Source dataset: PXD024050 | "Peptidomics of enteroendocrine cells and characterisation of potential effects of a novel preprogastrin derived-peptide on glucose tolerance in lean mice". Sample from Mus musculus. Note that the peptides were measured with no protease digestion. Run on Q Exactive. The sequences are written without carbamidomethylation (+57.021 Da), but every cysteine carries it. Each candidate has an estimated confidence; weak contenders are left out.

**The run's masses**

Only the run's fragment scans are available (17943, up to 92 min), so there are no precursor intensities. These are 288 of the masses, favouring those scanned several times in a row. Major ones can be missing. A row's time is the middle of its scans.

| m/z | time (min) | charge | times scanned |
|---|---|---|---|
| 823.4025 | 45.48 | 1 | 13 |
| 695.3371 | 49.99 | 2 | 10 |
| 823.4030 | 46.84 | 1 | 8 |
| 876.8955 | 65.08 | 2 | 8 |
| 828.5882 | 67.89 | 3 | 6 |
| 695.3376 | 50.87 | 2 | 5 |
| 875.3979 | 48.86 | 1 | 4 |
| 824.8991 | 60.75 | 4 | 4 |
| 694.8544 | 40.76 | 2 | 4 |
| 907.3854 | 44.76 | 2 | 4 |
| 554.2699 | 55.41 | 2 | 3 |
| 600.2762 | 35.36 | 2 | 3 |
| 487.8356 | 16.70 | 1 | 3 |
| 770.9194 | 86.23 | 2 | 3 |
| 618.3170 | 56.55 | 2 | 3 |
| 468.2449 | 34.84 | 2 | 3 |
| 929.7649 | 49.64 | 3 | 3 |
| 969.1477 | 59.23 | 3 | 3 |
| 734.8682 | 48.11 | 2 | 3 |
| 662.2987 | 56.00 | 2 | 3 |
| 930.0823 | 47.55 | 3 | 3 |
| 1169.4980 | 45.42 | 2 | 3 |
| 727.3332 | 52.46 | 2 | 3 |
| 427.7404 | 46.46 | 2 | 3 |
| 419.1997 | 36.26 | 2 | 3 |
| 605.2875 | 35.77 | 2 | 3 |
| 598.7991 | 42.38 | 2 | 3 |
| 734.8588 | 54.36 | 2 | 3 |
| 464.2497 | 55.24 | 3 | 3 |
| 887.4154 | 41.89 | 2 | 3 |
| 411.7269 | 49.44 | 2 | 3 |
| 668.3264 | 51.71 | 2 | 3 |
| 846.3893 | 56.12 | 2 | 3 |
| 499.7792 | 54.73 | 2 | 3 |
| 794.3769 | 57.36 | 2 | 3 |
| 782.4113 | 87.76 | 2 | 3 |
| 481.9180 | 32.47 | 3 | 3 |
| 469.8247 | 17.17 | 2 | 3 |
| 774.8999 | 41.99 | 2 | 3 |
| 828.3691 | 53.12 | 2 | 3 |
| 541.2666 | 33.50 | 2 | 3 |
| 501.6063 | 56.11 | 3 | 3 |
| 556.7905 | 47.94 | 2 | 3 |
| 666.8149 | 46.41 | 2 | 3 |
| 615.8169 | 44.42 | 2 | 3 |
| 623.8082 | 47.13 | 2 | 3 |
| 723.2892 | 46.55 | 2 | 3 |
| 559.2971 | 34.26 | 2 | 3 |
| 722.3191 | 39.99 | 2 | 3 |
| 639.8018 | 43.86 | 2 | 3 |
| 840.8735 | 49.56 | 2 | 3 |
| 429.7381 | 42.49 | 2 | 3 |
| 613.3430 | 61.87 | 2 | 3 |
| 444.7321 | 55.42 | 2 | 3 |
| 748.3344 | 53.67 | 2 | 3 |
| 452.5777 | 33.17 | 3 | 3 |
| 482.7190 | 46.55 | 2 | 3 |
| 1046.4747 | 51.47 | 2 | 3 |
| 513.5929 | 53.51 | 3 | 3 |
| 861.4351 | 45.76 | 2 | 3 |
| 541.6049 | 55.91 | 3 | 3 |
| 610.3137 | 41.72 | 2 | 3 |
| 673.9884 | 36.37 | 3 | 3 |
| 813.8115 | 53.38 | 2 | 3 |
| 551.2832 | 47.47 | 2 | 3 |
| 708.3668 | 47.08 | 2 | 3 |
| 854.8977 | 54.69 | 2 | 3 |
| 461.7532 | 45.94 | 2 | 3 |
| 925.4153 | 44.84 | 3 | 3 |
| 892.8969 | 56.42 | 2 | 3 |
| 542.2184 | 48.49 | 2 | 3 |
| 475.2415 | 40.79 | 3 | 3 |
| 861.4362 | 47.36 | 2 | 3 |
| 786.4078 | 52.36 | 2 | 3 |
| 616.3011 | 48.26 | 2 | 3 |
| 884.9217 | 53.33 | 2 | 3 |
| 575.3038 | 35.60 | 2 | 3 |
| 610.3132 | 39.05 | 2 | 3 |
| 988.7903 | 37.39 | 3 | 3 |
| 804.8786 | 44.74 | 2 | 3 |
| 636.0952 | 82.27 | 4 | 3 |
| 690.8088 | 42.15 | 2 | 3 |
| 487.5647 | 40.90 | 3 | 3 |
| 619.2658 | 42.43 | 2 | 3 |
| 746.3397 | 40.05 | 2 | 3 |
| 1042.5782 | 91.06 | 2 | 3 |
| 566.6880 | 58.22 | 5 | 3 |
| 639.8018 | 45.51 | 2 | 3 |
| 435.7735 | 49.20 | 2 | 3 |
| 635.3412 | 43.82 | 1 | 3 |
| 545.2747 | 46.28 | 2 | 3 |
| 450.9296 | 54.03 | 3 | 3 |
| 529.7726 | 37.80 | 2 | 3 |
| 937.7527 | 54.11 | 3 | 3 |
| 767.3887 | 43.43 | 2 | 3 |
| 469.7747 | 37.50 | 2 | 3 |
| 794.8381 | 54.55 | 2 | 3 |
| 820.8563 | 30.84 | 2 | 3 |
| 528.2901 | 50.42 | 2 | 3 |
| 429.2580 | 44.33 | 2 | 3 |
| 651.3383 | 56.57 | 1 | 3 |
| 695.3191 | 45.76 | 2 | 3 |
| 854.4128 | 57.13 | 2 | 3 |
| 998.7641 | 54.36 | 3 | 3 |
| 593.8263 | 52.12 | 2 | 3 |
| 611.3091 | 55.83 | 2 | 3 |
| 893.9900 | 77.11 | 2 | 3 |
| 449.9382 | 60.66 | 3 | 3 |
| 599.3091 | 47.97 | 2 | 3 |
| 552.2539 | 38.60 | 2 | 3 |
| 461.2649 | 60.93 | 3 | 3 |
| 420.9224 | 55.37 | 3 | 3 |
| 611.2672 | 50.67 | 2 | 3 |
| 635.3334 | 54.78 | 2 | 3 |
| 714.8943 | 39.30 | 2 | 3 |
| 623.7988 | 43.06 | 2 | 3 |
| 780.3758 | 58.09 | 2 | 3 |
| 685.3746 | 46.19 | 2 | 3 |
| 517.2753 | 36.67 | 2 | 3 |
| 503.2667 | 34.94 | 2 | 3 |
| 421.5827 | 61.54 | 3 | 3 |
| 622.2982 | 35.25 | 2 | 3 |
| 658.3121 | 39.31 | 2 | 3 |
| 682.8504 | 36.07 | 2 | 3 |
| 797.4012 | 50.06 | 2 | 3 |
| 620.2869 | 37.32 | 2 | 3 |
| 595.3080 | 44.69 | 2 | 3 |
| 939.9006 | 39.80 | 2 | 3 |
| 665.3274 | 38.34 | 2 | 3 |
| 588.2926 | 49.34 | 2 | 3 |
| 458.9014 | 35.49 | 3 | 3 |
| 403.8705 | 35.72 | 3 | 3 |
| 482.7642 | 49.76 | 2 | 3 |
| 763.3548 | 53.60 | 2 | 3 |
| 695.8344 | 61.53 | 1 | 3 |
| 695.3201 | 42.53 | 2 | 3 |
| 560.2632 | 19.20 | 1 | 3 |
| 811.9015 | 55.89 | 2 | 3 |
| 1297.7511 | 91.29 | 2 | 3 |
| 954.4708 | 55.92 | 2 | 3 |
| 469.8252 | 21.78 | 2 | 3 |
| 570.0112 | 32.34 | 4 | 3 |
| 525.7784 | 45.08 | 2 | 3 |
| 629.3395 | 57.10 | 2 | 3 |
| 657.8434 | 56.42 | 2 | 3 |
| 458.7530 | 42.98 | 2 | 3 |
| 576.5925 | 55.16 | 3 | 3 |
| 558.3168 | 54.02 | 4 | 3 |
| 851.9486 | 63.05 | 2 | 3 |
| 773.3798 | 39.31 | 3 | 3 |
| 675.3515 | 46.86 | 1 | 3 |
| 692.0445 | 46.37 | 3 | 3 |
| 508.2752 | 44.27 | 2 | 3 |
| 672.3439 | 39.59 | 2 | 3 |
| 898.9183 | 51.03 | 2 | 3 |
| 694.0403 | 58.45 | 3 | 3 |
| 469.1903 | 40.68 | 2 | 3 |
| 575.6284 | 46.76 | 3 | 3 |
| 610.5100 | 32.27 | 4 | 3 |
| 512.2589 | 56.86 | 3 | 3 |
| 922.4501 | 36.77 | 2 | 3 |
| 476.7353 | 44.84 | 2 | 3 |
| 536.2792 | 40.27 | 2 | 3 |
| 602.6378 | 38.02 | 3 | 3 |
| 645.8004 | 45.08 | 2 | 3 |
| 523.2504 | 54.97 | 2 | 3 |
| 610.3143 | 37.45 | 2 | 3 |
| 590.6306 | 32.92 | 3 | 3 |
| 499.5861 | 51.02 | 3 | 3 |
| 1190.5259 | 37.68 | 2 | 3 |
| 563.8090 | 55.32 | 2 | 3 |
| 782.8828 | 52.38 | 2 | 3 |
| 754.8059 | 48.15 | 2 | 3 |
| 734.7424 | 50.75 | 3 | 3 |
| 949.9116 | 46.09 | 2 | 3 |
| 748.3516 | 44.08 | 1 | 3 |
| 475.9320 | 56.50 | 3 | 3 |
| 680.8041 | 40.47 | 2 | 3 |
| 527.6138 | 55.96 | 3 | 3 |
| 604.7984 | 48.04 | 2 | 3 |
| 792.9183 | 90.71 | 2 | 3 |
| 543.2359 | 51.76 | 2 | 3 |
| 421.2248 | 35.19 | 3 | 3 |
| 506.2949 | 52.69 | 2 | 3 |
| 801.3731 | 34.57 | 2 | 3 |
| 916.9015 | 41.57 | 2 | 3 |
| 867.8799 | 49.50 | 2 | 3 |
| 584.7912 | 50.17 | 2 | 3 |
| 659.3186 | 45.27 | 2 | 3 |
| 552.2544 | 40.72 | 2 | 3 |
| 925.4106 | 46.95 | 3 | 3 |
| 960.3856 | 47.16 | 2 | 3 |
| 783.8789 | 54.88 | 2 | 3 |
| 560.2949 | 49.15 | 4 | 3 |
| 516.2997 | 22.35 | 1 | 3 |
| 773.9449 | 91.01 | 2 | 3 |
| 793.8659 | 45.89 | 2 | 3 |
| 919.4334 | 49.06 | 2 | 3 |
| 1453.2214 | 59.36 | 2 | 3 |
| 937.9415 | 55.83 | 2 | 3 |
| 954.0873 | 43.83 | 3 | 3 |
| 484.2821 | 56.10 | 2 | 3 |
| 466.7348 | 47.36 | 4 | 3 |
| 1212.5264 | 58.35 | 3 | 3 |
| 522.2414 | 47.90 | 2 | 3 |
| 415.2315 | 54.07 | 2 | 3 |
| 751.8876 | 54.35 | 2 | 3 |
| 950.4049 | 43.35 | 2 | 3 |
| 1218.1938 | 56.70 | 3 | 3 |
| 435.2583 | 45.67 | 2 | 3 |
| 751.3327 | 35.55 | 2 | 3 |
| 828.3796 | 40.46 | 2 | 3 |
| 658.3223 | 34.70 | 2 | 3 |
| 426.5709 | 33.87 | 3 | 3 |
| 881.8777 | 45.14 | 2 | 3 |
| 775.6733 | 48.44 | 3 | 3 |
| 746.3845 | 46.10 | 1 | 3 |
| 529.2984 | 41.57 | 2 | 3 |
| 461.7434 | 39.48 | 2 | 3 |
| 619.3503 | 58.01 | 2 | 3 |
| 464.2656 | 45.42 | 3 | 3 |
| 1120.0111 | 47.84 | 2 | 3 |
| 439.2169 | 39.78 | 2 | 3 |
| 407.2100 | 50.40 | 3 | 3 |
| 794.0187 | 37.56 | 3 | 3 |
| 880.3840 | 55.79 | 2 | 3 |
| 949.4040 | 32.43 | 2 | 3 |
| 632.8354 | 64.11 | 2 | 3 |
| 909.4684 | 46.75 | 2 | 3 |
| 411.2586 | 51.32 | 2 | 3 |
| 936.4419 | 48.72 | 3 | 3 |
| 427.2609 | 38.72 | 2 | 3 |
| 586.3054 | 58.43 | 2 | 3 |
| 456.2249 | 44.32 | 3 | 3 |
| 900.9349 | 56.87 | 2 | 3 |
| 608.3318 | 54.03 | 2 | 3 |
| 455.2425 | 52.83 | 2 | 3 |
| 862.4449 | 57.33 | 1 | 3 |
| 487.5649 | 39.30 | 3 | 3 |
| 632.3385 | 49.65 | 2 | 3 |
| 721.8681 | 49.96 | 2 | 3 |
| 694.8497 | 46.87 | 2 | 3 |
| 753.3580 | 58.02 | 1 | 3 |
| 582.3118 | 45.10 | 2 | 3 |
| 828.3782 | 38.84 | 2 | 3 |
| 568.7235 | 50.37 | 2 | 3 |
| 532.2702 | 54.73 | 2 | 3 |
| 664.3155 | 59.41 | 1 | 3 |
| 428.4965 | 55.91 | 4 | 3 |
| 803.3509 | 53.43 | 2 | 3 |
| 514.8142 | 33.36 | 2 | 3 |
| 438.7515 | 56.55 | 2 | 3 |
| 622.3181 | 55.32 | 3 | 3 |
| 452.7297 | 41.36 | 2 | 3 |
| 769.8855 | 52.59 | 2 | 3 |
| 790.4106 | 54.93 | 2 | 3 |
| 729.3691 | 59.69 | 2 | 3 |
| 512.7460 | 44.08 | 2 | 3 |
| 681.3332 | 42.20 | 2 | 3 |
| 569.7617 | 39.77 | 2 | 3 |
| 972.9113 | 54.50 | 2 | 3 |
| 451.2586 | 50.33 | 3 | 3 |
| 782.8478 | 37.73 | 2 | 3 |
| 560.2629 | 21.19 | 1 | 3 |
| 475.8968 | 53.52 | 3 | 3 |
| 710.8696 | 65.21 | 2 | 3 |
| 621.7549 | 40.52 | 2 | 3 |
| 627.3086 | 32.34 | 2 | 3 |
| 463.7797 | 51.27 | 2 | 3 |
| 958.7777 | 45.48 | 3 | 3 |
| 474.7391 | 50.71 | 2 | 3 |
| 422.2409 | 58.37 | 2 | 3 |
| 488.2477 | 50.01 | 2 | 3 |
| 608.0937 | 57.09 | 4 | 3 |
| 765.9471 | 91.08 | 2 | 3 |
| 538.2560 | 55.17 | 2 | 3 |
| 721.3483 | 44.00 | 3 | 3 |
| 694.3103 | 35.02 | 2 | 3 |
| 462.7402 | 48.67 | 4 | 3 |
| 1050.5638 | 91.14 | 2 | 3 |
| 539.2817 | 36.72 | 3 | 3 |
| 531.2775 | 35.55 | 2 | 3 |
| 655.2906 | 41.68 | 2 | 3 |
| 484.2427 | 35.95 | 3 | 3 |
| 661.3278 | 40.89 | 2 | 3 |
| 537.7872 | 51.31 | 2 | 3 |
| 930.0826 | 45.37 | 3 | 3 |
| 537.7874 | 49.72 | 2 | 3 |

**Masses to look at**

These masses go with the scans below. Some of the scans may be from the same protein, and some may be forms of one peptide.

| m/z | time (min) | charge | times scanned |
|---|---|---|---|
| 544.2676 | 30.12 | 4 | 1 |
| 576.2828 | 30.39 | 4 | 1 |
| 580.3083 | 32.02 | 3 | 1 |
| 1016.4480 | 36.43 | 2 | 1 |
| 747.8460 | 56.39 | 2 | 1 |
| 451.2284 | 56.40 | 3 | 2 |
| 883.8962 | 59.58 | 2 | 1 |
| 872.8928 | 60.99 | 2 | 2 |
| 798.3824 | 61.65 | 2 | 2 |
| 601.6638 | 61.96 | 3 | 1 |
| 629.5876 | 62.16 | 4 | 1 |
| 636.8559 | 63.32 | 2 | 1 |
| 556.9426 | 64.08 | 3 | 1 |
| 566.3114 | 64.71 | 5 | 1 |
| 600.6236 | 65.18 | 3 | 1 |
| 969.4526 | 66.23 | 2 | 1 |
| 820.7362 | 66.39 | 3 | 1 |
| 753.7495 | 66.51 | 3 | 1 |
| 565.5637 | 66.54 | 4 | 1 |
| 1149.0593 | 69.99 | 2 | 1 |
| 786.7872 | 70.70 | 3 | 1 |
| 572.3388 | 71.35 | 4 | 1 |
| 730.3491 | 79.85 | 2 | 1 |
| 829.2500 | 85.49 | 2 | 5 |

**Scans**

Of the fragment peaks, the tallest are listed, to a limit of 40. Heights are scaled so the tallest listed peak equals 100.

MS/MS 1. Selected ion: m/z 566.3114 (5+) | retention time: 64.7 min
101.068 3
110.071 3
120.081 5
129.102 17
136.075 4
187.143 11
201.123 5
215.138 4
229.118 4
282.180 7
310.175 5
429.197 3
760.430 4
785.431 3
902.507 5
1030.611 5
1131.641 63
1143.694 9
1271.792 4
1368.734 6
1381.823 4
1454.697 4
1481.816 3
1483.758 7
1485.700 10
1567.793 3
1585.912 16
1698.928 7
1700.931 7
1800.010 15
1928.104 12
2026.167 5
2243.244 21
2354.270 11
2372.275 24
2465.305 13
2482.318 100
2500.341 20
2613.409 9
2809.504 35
Peptide: [+42.0106]-ATLQESEVKVDGEQKLSKNELKRR
Match confidence: 0.90
Competing matches: n/a
Source protein: Lysine--tRNA ligase (Kars1, Q99MN1)
What each peak is:
y21-H2O 2482.318
y20 2372.275
y19 2243.244
y21 2500.341
y13 1585.912
y15 1800.010
y16 1928.104
y20-H2O 2354.270
internal-TL-CO 187.143
y22 2613.409
y9 1143.694
y14 1700.931
y8 1030.611
internal-LS 201.123
b3-H2O 310.175
y11-H2O 1381.823
internal-EV 229.118
y10 1271.792
internal-TL 215.138

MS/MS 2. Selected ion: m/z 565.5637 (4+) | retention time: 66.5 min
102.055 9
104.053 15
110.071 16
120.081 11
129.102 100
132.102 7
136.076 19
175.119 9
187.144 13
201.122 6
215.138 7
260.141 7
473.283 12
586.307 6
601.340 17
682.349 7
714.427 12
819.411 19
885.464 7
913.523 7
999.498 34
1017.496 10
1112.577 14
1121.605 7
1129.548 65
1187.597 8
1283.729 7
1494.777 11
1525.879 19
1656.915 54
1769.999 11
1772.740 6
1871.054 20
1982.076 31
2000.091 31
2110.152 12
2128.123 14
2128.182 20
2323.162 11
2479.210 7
Peptide: MKETIMNQEKLAKLQAQVR
Match confidence: 0.99
Competing matches: n/a
Source protein: Transcription factor BTF3 (Btf3, Q64152)
What each peak is:
y14 1656.915
y17-H2O 1982.076
y17 2000.091
y18 2128.182
y16 1871.054
y13 1525.879
y5 601.340
M immonium 104.053
y6 714.427
y4 473.283
y15 1769.999
E immonium 102.055
y1 175.119
b2 260.141
b15-NH3²⁺ 885.464

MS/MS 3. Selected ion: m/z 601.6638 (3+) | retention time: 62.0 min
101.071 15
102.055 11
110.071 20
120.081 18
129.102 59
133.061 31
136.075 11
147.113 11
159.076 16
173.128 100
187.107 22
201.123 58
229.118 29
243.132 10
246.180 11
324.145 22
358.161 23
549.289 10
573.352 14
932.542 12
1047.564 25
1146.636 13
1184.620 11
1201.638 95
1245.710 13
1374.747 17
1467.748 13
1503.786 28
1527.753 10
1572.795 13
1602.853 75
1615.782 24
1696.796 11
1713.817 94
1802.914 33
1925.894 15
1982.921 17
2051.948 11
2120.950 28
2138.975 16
Peptide: TVVEEVVDGKVVSSEVK
Match confidence: 0.99
Competing matches: n/a
Source protein: Keratin, type I cytoskeletal 20 (Krt20, Q9D312) (or a close relative)
What each peak is:
a2 173.128
y15 1602.853
y1-H2O 129.102
b2 201.123
y14 1503.786
y10 1047.564
internal-VEE 358.161
y13 1374.747
y12 1245.710
y11 1146.636
y9 932.542
y1 147.113
y2 246.180
E immonium 102.055
y5 549.289

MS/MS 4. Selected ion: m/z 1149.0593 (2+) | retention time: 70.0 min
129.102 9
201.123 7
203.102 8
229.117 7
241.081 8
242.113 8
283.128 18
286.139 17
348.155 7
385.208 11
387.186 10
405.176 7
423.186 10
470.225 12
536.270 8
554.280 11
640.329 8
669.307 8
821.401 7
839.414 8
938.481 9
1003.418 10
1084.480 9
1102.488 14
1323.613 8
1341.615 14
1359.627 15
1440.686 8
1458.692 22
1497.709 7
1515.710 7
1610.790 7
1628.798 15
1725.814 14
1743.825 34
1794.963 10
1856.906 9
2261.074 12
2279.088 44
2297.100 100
Peptide: EEEDKKEDVGTVVGIDLGTTY
Match confidence: 0.99
Competing matches: n/a
Source protein: Endoplasmic reticulum chaperone BiP (Hspa5, P20029)
What each peak is:
prec 2297.100
b16 1743.825
b13 1458.692
y2 283.128
internal-GID 286.139
b15 1628.798
b12 1359.627
b12-H2O 1341.615
b16-H2O 1725.814
b9 1102.488
y5 554.280
internal-VGID 385.208
internal-DLGT 387.186
y4-H2O 423.186
b8 1003.418
b9-H2O 1084.480
y9 938.481
b17 1856.906
internal-TT 203.102
b2-H2O 241.081
y6 669.307
b13-H2O 1440.686
y5-H2O 536.270
y8 839.414
internal-ID 229.117
b14 1515.710
b14-H2O 1497.709
b15-H2O 1610.790
internal-TV 201.123
y8-H2O 821.401

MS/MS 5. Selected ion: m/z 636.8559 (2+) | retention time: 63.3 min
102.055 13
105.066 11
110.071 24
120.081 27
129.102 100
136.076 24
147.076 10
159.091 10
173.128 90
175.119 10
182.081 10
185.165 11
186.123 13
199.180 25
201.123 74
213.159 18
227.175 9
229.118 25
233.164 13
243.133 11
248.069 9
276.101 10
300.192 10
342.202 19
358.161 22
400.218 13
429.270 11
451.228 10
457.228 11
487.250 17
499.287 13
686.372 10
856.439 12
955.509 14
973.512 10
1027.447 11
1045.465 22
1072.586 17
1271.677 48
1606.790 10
Against scan 3, the neutral mass is about 530.27 Da lighter. The peaks in common include scan 3's b2. Shifted by that mass: that scan's y14 to 973.512 (y9 here), y15 to 1072.586 (y10 here).
Peptide: TVVEEVVDGKVV
Match confidence: 0.60
Competing matches: n/a
Source protein: Keratin, type I cytoskeletal 20 (Krt20, Q9D312) (or a close relative), if the peptide is right
What each peak is:
a2 173.128
b2 201.123
internal-VEE 358.161
y10 1072.586
y9-H2O 955.509
y5-H2O 499.287
E immonium 102.055
internal-VDGK 400.218
internal-VVEE 457.228
y9 973.512
b3 300.192

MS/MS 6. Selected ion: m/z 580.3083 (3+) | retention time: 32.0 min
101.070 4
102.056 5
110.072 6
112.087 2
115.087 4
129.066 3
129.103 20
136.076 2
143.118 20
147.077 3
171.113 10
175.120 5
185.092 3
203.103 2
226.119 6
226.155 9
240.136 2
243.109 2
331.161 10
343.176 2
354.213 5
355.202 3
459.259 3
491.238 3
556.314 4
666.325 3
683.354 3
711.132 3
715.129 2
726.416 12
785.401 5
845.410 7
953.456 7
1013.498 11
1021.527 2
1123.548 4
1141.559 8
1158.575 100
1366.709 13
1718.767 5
Peptide: AVTTPKQPAGSNQKPQS
Match confidence: 0.90
Competing matches: n/a
Source protein: Nucleolar and coiled-body phosphoprotein 1 (Nolc1, E9Q5C9)
What each peak is:
a2 143.118
y13 1366.709
b7 726.416
y10 1013.498
b2 171.113
y3 331.161
y11 1141.559
y8 845.410
internal-PAG 226.119
internal-PKQ 354.213
y11-H2O 1123.548
Q immonium 101.070
y4 459.259
y6-H2O 683.354
b4-H2O 355.202
b11-NH3 1021.527

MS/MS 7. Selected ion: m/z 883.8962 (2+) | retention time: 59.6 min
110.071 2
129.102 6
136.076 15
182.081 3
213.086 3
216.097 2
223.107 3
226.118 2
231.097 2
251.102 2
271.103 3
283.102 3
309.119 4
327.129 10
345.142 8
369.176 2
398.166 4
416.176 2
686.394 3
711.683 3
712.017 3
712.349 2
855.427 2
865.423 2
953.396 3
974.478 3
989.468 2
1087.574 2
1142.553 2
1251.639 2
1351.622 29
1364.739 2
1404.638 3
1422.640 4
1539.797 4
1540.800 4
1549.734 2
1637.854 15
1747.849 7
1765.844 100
Peptide: ETNAPSTIRDYSSYY
Match confidence: 0.90
Competing matches: n/a
Source protein: Keratin, type I cytoskeletal 20 (Krt20, Q9D312) (or a close relative)
What each peak is:
y11 1351.622
Y immonium 136.076
b3-H2O 327.129
b3 345.142
b4-H2O 398.166
b13 1422.640
y7 953.396
b2-H2O 213.086
b13-H2O 1404.638
y1 182.081
b4 416.176
b2 231.097

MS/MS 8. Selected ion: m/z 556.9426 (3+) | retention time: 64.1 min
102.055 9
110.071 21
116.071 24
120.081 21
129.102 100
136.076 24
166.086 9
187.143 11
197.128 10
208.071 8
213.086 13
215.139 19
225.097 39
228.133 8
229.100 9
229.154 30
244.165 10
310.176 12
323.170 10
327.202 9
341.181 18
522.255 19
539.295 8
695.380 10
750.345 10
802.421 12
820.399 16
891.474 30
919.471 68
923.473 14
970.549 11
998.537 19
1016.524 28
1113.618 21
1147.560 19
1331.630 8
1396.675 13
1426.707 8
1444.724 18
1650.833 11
Peptide: SHLGRPDGVPMPDKY
Match confidence: 0.99
Competing matches: n/a
Source protein: Phosphoglycerate kinase 1 (Pgk1, P09411)
What each peak is:
b9 919.471
b2 225.097
a9 891.474
b10 1016.524
Y immonium 136.076
H immonium 110.071
y4 522.255
b11 1147.560
internal-PDK 341.181
y13 1444.724
b8 820.399
y2 310.176
y6 750.345
y13-H2O 1426.707
y12 1331.630

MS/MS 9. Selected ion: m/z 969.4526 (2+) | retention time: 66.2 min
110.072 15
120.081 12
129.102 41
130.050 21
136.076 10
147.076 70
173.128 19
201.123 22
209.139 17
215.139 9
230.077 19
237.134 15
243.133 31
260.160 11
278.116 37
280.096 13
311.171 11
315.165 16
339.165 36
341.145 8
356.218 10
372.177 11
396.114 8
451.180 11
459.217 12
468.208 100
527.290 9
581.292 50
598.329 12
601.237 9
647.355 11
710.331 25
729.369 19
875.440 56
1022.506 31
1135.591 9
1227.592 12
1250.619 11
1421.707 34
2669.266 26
Peptide: GGDLSNGSDLFGGNGKLAMQ
Match confidence: 0.90
Competing matches: n/a
Source protein: Keratin, type I cytoskeletal 20 (Krt20, Q9D312) (or a close relative)
What each peak is:
y1 147.076
y9 875.440
y2 278.116
y10 1022.506
y1-NH3 130.050
b3 230.077
internal-LSN 315.165
F immonium 120.081
y6 647.355
y12 1250.619
y11 1135.591

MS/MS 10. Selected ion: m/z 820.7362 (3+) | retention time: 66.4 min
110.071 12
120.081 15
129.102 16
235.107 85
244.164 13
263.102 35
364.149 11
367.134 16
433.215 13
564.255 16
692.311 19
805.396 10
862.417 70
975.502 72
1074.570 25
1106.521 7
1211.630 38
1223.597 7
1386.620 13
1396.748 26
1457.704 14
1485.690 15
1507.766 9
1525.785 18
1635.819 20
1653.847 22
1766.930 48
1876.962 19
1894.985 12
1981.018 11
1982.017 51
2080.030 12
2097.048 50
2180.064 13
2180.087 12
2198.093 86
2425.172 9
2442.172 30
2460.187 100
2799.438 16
Peptide: DFTDSQLQEGKHVIGLQMGSNR
Match confidence: 0.99
Competing matches: n/a
Source protein: Transgelin (Tagln, P37804)
What each peak is:
prec 2460.187
y20 2198.093
a2 235.107
y9 975.502
y8 862.417
y18 1982.017
y19 2097.048
y16 1766.930
y11 1211.630
b2 263.102
y13 1396.748
y10 1074.570
y15 1653.847
y17-H2O 1876.962
y6 692.311
y14 1525.785
y5 564.255
F immonium 120.081
b13 1485.690
a13 1457.704
y4 433.215
b12 1386.620
H immonium 110.071
y20-H2O 2180.087
y17 1894.985
y19-NH3 2080.030
b3 364.149
y7 805.396
y14-H2O 1507.766

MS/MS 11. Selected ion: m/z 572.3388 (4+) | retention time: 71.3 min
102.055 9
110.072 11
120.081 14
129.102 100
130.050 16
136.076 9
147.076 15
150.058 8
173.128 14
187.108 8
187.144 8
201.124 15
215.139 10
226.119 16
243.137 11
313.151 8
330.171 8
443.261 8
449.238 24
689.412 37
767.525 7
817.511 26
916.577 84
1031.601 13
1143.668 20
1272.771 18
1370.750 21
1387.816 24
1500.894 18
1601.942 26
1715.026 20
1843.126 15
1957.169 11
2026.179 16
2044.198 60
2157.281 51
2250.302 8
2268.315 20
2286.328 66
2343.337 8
Peptide: [+42.0106]-SLSNKLTLDKLDVKGKRVVM
Match confidence: 0.99
Competing matches: n/a
Source protein: Phosphoglycerate kinase 1 (Pgk1, P09411)
What each peak is:
y8 916.577
prec 2286.328
y18 2044.198
y19 2157.281
y6 689.412
y14 1601.942
y7 817.511
y12 1387.816
b12 1370.750
prec²⁺ 1143.668
y15 1715.026
y11 1272.771
y13 1500.894
b1 130.050
y18-H2O 2026.179
y16 1843.126
internal-LS 201.124
internal-LS-CO 173.128
y9 1031.601
b2 243.137
y17 1957.169
a2 215.139
a1 102.055
b3 330.171
y1 150.058
internal-LSNK 443.261

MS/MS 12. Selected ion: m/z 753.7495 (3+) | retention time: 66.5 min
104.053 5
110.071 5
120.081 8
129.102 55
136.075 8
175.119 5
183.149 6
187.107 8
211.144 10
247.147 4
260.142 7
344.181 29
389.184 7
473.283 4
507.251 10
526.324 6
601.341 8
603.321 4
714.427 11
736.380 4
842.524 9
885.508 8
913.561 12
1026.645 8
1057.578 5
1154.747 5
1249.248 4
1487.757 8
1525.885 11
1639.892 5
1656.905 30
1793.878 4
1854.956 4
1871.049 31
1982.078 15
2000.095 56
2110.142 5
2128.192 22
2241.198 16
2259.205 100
Same neutral mass as scan 2, in a different charge state and at about the same time. Shared peaks include scan 2's y4, y5, y6, y13, y14, y16, y17 and y18.
Peptide: MKETIMNQEKLAKLQAQVR
Match confidence: 0.99
Competing matches: n/a
Source protein: Transcription factor BTF3 (Btf3, Q64152)
What each peak is:
y17 2000.095
y16 1871.049
y14 1656.905
internal-ETI 344.181
y18 2128.192
y17-H2O 1982.078
y8 913.561
y6 714.427
y13 1525.885
y7 842.524
y9 1026.645
y15²⁺ 885.508
y5 601.341
b3 389.184
b2 260.142
y10 1154.747
M immonium 104.053
y14-NH3 1639.892
y1 175.119
b5 603.321
y4 473.283

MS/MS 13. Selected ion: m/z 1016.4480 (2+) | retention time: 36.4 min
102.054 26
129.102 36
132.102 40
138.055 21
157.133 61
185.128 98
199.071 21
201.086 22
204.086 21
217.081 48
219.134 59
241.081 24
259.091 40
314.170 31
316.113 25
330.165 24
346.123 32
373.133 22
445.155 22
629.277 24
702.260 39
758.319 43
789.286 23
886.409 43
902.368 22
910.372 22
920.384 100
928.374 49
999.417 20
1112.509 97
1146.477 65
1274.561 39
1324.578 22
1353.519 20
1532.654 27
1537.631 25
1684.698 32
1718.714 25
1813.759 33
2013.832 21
Peptide: LAEGEEEKPEPDGSSEESI
Match confidence: 0.99
Competing matches: n/a
Source protein: Heterochromatin protein 1-binding protein 3 (Hp1bp3, Q3TEA8)
What each peak is:
y9 920.384
b2 185.128
b10 1112.509
y11 1146.477
a2 157.133
y2 219.134
internal-SE 217.081
b7 758.319
b8 886.409
internal-EE 259.091
y1 132.102
y12 1274.561
b17 1813.759
internal-SEE 346.123
b3 314.170
y14 1532.654
E immonium 102.054
y16 1718.714
internal-EGE 316.113
internal-EE-H2O 241.081
y3-H2O 330.165
b6 629.277
internal-AE 201.086
internal-EGEE 445.155
y9-H2O 902.368
b12 1324.578
internal-SE-H2O 199.071

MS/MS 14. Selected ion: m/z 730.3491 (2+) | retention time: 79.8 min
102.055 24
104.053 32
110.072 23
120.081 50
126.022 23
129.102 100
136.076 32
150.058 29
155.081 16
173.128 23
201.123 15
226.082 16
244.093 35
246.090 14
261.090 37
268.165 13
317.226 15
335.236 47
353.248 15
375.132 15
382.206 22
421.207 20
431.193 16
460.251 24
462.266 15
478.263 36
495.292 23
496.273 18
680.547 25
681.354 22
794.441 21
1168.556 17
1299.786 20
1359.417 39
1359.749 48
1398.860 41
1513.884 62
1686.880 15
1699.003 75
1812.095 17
Peptide: AAPGLNLGEIMNEM
Match confidence: 0.60
Competing matches: n/a
Source protein: Keratin, type I cytoskeletal 20 (Krt20, Q9D312) (or a close relative), if the peptide is right
What each peak is:
y2-H2O 261.090
M immonium 104.053
y1 150.058
E immonium 102.055
y3-H2O 375.132

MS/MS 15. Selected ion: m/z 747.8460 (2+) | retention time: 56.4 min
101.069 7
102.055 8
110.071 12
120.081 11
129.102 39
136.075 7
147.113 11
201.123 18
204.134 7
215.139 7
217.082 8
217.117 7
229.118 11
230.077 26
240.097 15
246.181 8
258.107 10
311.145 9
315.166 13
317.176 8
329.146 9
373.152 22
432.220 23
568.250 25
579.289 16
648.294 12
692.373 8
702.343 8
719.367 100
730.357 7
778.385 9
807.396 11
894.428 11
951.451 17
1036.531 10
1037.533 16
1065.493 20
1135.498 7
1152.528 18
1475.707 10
Relative to scan 9, the neutral mass is about 443.21 Da lighter. Recurring here: that scan's b3. Shifted by that mass: scan 9's y9 to 432.220 (y5 here), y10 to 579.289 (y6 here), y11 to 692.373 (y7 here), y12 to 807.396 (y8 here).
Peptide: GGDLSNGSDLFGGNGK
Match confidence: 0.99
Competing matches: n/a
Source protein: Keratin, type I cytoskeletal 20 (Krt20, Q9D312) (or a close relative)
What each peak is:
y1-H2O 129.102
b3 230.077
y12-NH3²⁺ 568.250
y5 432.220
y11 1065.493
y12 1152.528
y10 951.451
y6 579.289
internal-LSN 315.166
y1 147.113
F immonium 120.081
y8 807.396
y9 894.428
y7 692.373
y12-NH3 1135.498
y2 204.134

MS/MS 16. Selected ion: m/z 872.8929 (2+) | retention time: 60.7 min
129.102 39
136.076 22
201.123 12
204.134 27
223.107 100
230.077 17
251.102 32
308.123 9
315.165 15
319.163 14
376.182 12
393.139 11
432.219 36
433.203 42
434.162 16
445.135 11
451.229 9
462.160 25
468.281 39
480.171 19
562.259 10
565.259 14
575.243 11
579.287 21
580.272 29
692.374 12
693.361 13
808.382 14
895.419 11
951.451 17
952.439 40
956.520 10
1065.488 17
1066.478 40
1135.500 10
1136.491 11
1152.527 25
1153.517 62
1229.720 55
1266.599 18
Against scan 15, this peptide measures about 250.09 Da heavier. Recurring here: scan 15's y2, y5, y6, y7, y10, y11 and y12. Shifted by that mass: that scan's b3 to 480.171 (b5 here).
Peptide: SYGGDLSNGSDLFGGNGK
Match confidence: 0.99
Competing matches: n/a
Source protein: Keratin, type I cytoskeletal 20 (Krt20, Q9D312) (or a close relative)
What each peak is:
a2 223.107
y1-H2O 129.102
y5 432.219
b2 251.102
y2 204.134
b5-H2O 462.160
y12 1152.527
Y immonium 136.076
y6 579.287
b5 480.171
y10 951.451
internal-GGD 230.077
y11 1065.488
internal-LSN 315.165
internal-LS 201.123
y7 692.374
internal-YGGD 393.139
b6-H2O 575.243
y12-NH3 1135.500
y6-NH3 562.259
b3 308.123

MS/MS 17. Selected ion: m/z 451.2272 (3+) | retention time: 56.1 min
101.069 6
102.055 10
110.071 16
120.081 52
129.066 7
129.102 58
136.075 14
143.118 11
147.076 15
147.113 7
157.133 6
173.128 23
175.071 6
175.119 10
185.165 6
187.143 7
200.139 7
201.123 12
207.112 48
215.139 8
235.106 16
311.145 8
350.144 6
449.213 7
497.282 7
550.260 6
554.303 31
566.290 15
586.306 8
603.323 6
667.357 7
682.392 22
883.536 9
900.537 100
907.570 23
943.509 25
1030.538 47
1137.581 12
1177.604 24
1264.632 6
Peptide: SSFSGGFKGPQPR
Match confidence: 0.90
Competing matches: n/a
Source protein: von Willebrand factor A domain-containing protein 5A (Vwa5a, Q99KC8)
What each peak is:
F immonium 120.081
y10 1030.538
y5 554.303
y9 943.509
y11 1177.604
y6 682.392
a2 147.076
y1 175.119
y4 497.282
b2 175.071
y12 1264.632

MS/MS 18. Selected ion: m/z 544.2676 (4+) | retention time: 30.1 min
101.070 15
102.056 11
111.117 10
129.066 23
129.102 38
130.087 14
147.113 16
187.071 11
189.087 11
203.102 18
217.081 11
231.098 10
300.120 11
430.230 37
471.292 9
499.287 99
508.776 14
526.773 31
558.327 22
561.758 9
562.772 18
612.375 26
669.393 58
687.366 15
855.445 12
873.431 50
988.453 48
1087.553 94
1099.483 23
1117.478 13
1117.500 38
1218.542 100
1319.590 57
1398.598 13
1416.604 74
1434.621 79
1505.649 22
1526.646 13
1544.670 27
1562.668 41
Peptide: KLEGALGADTTEDGEEKGPEK
Match confidence: 0.99
Competing matches: n/a
Source protein: Myoferlin (Myof, Q69ZN7)
What each peak is:
y11 1218.542
b5 499.287
y13 1434.621
y13-H2O 1416.604
b7 669.393
y12 1319.590
y8 873.431
y9 988.453
y15 1562.668
y1-H2O 129.102
y10 1117.500
y4 430.230
y15-H2O 1544.670
b6 612.375
y10-H2O 1099.483
internal-GA 129.066
y14 1505.649
y5 558.327
internal-TT 203.102
y1 147.113
y6 687.366
internal-GA-CO 101.070
y1-NH3 130.087
b9 855.445
E immonium 102.056
internal-DT-CO 189.087
internal-DT 217.081
internal-EG 187.071
internal-TE 231.098
a5 471.292

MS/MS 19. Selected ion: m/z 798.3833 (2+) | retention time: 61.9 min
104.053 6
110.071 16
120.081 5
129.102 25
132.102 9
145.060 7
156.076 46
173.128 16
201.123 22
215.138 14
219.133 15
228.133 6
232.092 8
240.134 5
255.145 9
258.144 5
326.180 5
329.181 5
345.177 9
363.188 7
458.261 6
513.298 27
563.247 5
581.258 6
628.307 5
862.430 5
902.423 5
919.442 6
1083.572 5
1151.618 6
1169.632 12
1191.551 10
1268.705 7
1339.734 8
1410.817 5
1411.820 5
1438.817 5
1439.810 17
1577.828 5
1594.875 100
Peptide: SLSSSSQGPALSMSGSL
Match confidence: 0.99
Competing matches: n/a
Source protein: Keratin, type I cytoskeletal 20 (Krt20, Q9D312) (or a close relative)
What each peak is:
b2 201.123
a2 173.128
y2 219.133
y1 132.102
y4-H2O 345.177
internal-SGS 232.092
y4 363.188
M immonium 104.053
y6 581.258
b10 902.423
y9 862.430
y6-H2O 563.247
y3-H2O 258.144

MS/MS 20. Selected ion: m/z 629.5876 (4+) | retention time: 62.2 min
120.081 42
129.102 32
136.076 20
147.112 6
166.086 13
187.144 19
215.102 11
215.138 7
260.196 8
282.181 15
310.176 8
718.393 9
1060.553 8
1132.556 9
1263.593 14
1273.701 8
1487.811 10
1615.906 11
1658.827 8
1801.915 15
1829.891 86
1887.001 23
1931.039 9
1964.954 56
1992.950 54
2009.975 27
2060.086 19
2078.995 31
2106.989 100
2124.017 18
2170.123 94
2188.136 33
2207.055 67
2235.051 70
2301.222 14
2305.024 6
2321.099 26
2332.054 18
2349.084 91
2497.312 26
Compared with scan 1, the neutral mass is about 312.20 Da lighter. Moved by the same mass: that scan's y13 to 1273.701 (y11 here), y15 to 1487.811 (y13 here), y16 to 1615.906 (y14 here), y19 to 1931.039 (y17 here), y20 to 2060.086 (y18 here).
Peptide: [+42.0106]-ATLQESEVKVDGEQKLSKNELK
Match confidence: 0.90
Competing matches: n/a
Source protein: Lysine--tRNA ligase (Kars1, Q99MN1)
What each peak is:
y19-H2O 2170.123
y19 2188.136
y1-H2O 129.102
y18 2060.086
y20 2301.222
y14 1615.906
b2 215.102
y13 1487.811
y17 1931.039
y11 1273.701
y2 260.196
b3-H2O 310.176
y1 147.112

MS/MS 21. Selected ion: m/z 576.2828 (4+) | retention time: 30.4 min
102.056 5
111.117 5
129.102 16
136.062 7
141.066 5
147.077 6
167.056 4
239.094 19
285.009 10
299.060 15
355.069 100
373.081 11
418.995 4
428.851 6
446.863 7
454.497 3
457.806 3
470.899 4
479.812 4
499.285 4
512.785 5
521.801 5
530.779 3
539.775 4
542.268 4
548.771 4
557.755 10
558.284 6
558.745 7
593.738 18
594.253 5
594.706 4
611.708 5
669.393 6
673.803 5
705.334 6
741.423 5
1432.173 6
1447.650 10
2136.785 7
Against scan 18, this peptide measures about 128.06 Da heavier. Recurring here: that scan's b5 and b7. Shifted by that mass: that scan's y4 to 558.284 (y5 here), y12 to 1447.650 (y13 here).
Peptide: KLEGALGADTTEDGEEKGPEKQ
Match confidence: 0.90
Competing matches: n/a
Source protein: Myoferlin (Myof, Q69ZN7)
What each peak is:
y13 1447.650
y1 147.077
y5 558.284
b7 669.393
E immonium 102.056
y12²⁺ 673.803
b5 499.285

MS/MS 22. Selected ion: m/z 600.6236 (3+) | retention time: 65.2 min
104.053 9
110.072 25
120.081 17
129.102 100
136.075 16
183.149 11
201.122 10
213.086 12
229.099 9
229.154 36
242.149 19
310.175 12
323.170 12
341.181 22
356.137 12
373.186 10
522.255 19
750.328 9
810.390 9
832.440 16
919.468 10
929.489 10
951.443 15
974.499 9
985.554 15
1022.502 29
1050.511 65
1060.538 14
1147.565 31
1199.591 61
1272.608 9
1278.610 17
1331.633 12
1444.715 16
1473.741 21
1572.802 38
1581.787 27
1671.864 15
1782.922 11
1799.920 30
Compared with scan 8, this peptide measures about 131.04 Da heavier. The peaks in common include scan 8's y2, y4, y12 and y13. Shifted by that mass: that scan's b2 to 356.137 (b3 here), b8 to 951.443 (b9 here), b9 to 1050.511 (b10 here), b10 to 1147.565 (b11 here), b11 to 1278.610 (b12 here).
Peptide: MSHLGRPDGVPMPDKY
Match confidence: 0.99
Competing matches: n/a
Source protein: Phosphoglycerate kinase 1 (Pgk1, P09411)
What each peak is:
b10 1050.511
b11 1147.565
y14 1581.787
H immonium 110.072
internal-PDK 341.181
y4 522.255
b12 1278.610
Y immonium 136.075
y13 1444.715
b9 951.443
y12 1331.633
y2 310.175
b3 356.137
M immonium 104.053

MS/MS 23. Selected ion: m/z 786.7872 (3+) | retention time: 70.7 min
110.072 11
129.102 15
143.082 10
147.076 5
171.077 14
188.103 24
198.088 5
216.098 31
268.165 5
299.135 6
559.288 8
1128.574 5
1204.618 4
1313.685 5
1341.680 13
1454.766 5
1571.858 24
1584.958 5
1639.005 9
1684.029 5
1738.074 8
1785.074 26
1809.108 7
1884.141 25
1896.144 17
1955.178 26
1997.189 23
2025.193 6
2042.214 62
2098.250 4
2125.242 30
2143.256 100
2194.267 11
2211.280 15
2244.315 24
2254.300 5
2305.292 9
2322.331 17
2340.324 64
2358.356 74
Peptide: NTTSAVTVKSAIRRLKELKDQ
Match confidence: 0.90
Competing matches: n/a
Source protein: Large ribosomal subunit protein eL43 (Rpl37a, P61514)
What each peak is:
y19 2143.256
prec 2358.356
y18 2042.214
b2 216.098
y19-H2O 2125.242
y17 1955.178
y15 1785.074
y16 1884.141
a2 188.103
y20 2244.315
b20-H2O 2194.267
y18-NH3 2025.193
b3-H2O 299.135
y14 1684.029
y1 147.076
b2-H2O 198.088
y13 1584.958

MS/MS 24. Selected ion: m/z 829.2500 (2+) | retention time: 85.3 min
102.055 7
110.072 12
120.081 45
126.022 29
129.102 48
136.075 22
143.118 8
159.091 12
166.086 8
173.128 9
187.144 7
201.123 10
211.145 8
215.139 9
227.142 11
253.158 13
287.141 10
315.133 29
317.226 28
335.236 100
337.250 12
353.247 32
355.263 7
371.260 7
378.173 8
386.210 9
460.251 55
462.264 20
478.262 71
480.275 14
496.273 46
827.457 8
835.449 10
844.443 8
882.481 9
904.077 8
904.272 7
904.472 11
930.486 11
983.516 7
Peptide: not identified

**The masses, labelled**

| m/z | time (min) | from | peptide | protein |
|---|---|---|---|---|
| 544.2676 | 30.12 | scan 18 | KLEGALGADTTEDGEEKGPEK | Myof |
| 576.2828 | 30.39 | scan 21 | KLEGALGADTTEDGEEKGPEKQ | Myof |
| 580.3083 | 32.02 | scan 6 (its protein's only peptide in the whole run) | AVTTPKQPAGSNQKPQS | Nolc1 (rests on one peptide) |
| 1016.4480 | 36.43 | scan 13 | LAEGEEEKPEPDGSSEESI | Hp1bp3 |
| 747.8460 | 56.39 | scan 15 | GGDLSNGSDLFGGNGK | Krt20 (or a close relative) |
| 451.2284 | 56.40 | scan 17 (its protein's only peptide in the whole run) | SSFSGGFKGPQPR | Vwa5a (rests on one peptide) |
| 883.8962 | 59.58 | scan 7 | ETNAPSTIRDYSSYY | Krt20 (or a close relative) |
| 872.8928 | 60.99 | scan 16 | SYGGDLSNGSDLFGGNGK | Krt20 (or a close relative) |
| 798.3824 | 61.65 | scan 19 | SLSSSSQGPALSMSGSL | Krt20 (or a close relative) |
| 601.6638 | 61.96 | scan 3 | TVVEEVVDGKVVSSEVK | Krt20 (or a close relative) |
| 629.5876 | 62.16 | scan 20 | [+42.0106]-ATLQESEVKVDGEQKLSKNELK | Kars1 |
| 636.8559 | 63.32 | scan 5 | TVVEEVVDGKVV (uncertain) | Krt20 (or a close relative), if the peptide is right |
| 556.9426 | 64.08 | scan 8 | SHLGRPDGVPMPDKY | Pgk1 |
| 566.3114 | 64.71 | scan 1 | [+42.0106]-ATLQESEVKVDGEQKLSKNELKRR | Kars1 |
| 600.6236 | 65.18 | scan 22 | MSHLGRPDGVPMPDKY | Pgk1 |
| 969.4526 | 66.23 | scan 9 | GGDLSNGSDLFGGNGKLAMQ | Krt20 (or a close relative) |
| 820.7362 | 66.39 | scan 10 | DFTDSQLQEGKHVIGLQMGSNR | Tagln |
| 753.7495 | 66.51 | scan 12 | MKETIMNQEKLAKLQAQVR | Btf3 |
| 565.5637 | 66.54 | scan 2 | MKETIMNQEKLAKLQAQVR | Btf3 |
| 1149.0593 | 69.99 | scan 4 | EEEDKKEDVGTVVGIDLGTTY | Hspa5 |
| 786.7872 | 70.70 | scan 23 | NTTSAVTVKSAIRRLKELKDQ | Rpl37a |
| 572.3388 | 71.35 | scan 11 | [+42.0106]-SLSNKLTLDKLDVKGKRVVM | Pgk1 |
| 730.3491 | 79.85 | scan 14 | AAPGLNLGEIMNEM (uncertain) | Krt20 (or a close relative), if the peptide is right |
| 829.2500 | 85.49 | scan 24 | not assigned | - |

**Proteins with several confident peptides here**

- Scans 1 and 20: 2 peptides of Lysine--tRNA ligase (Kars1, Q99MN1). These scans cover residues 2-25 of its 595 residues.
- Scans 3, 7, 9, 15, 16 and 19: 6 peptides of Keratin, type I cytoskeletal 20 (Krt20, Q9D312). These scans cover residues 11-27, 61-82, 114-128 and 409-425 of its 431 residues. Scans 5 and 14 may belong here too.
- Scans 8, 11 and 22: 3 peptides of Phosphoglycerate kinase 1 (Pgk1, P09411). These scans cover residues 2-21 and 61-76 of its 417 residues.
- Scans 18 and 21: 2 peptides of Myoferlin (Myof, Q69ZN7). These scans cover residues 1080-1101 of its 2048 residues.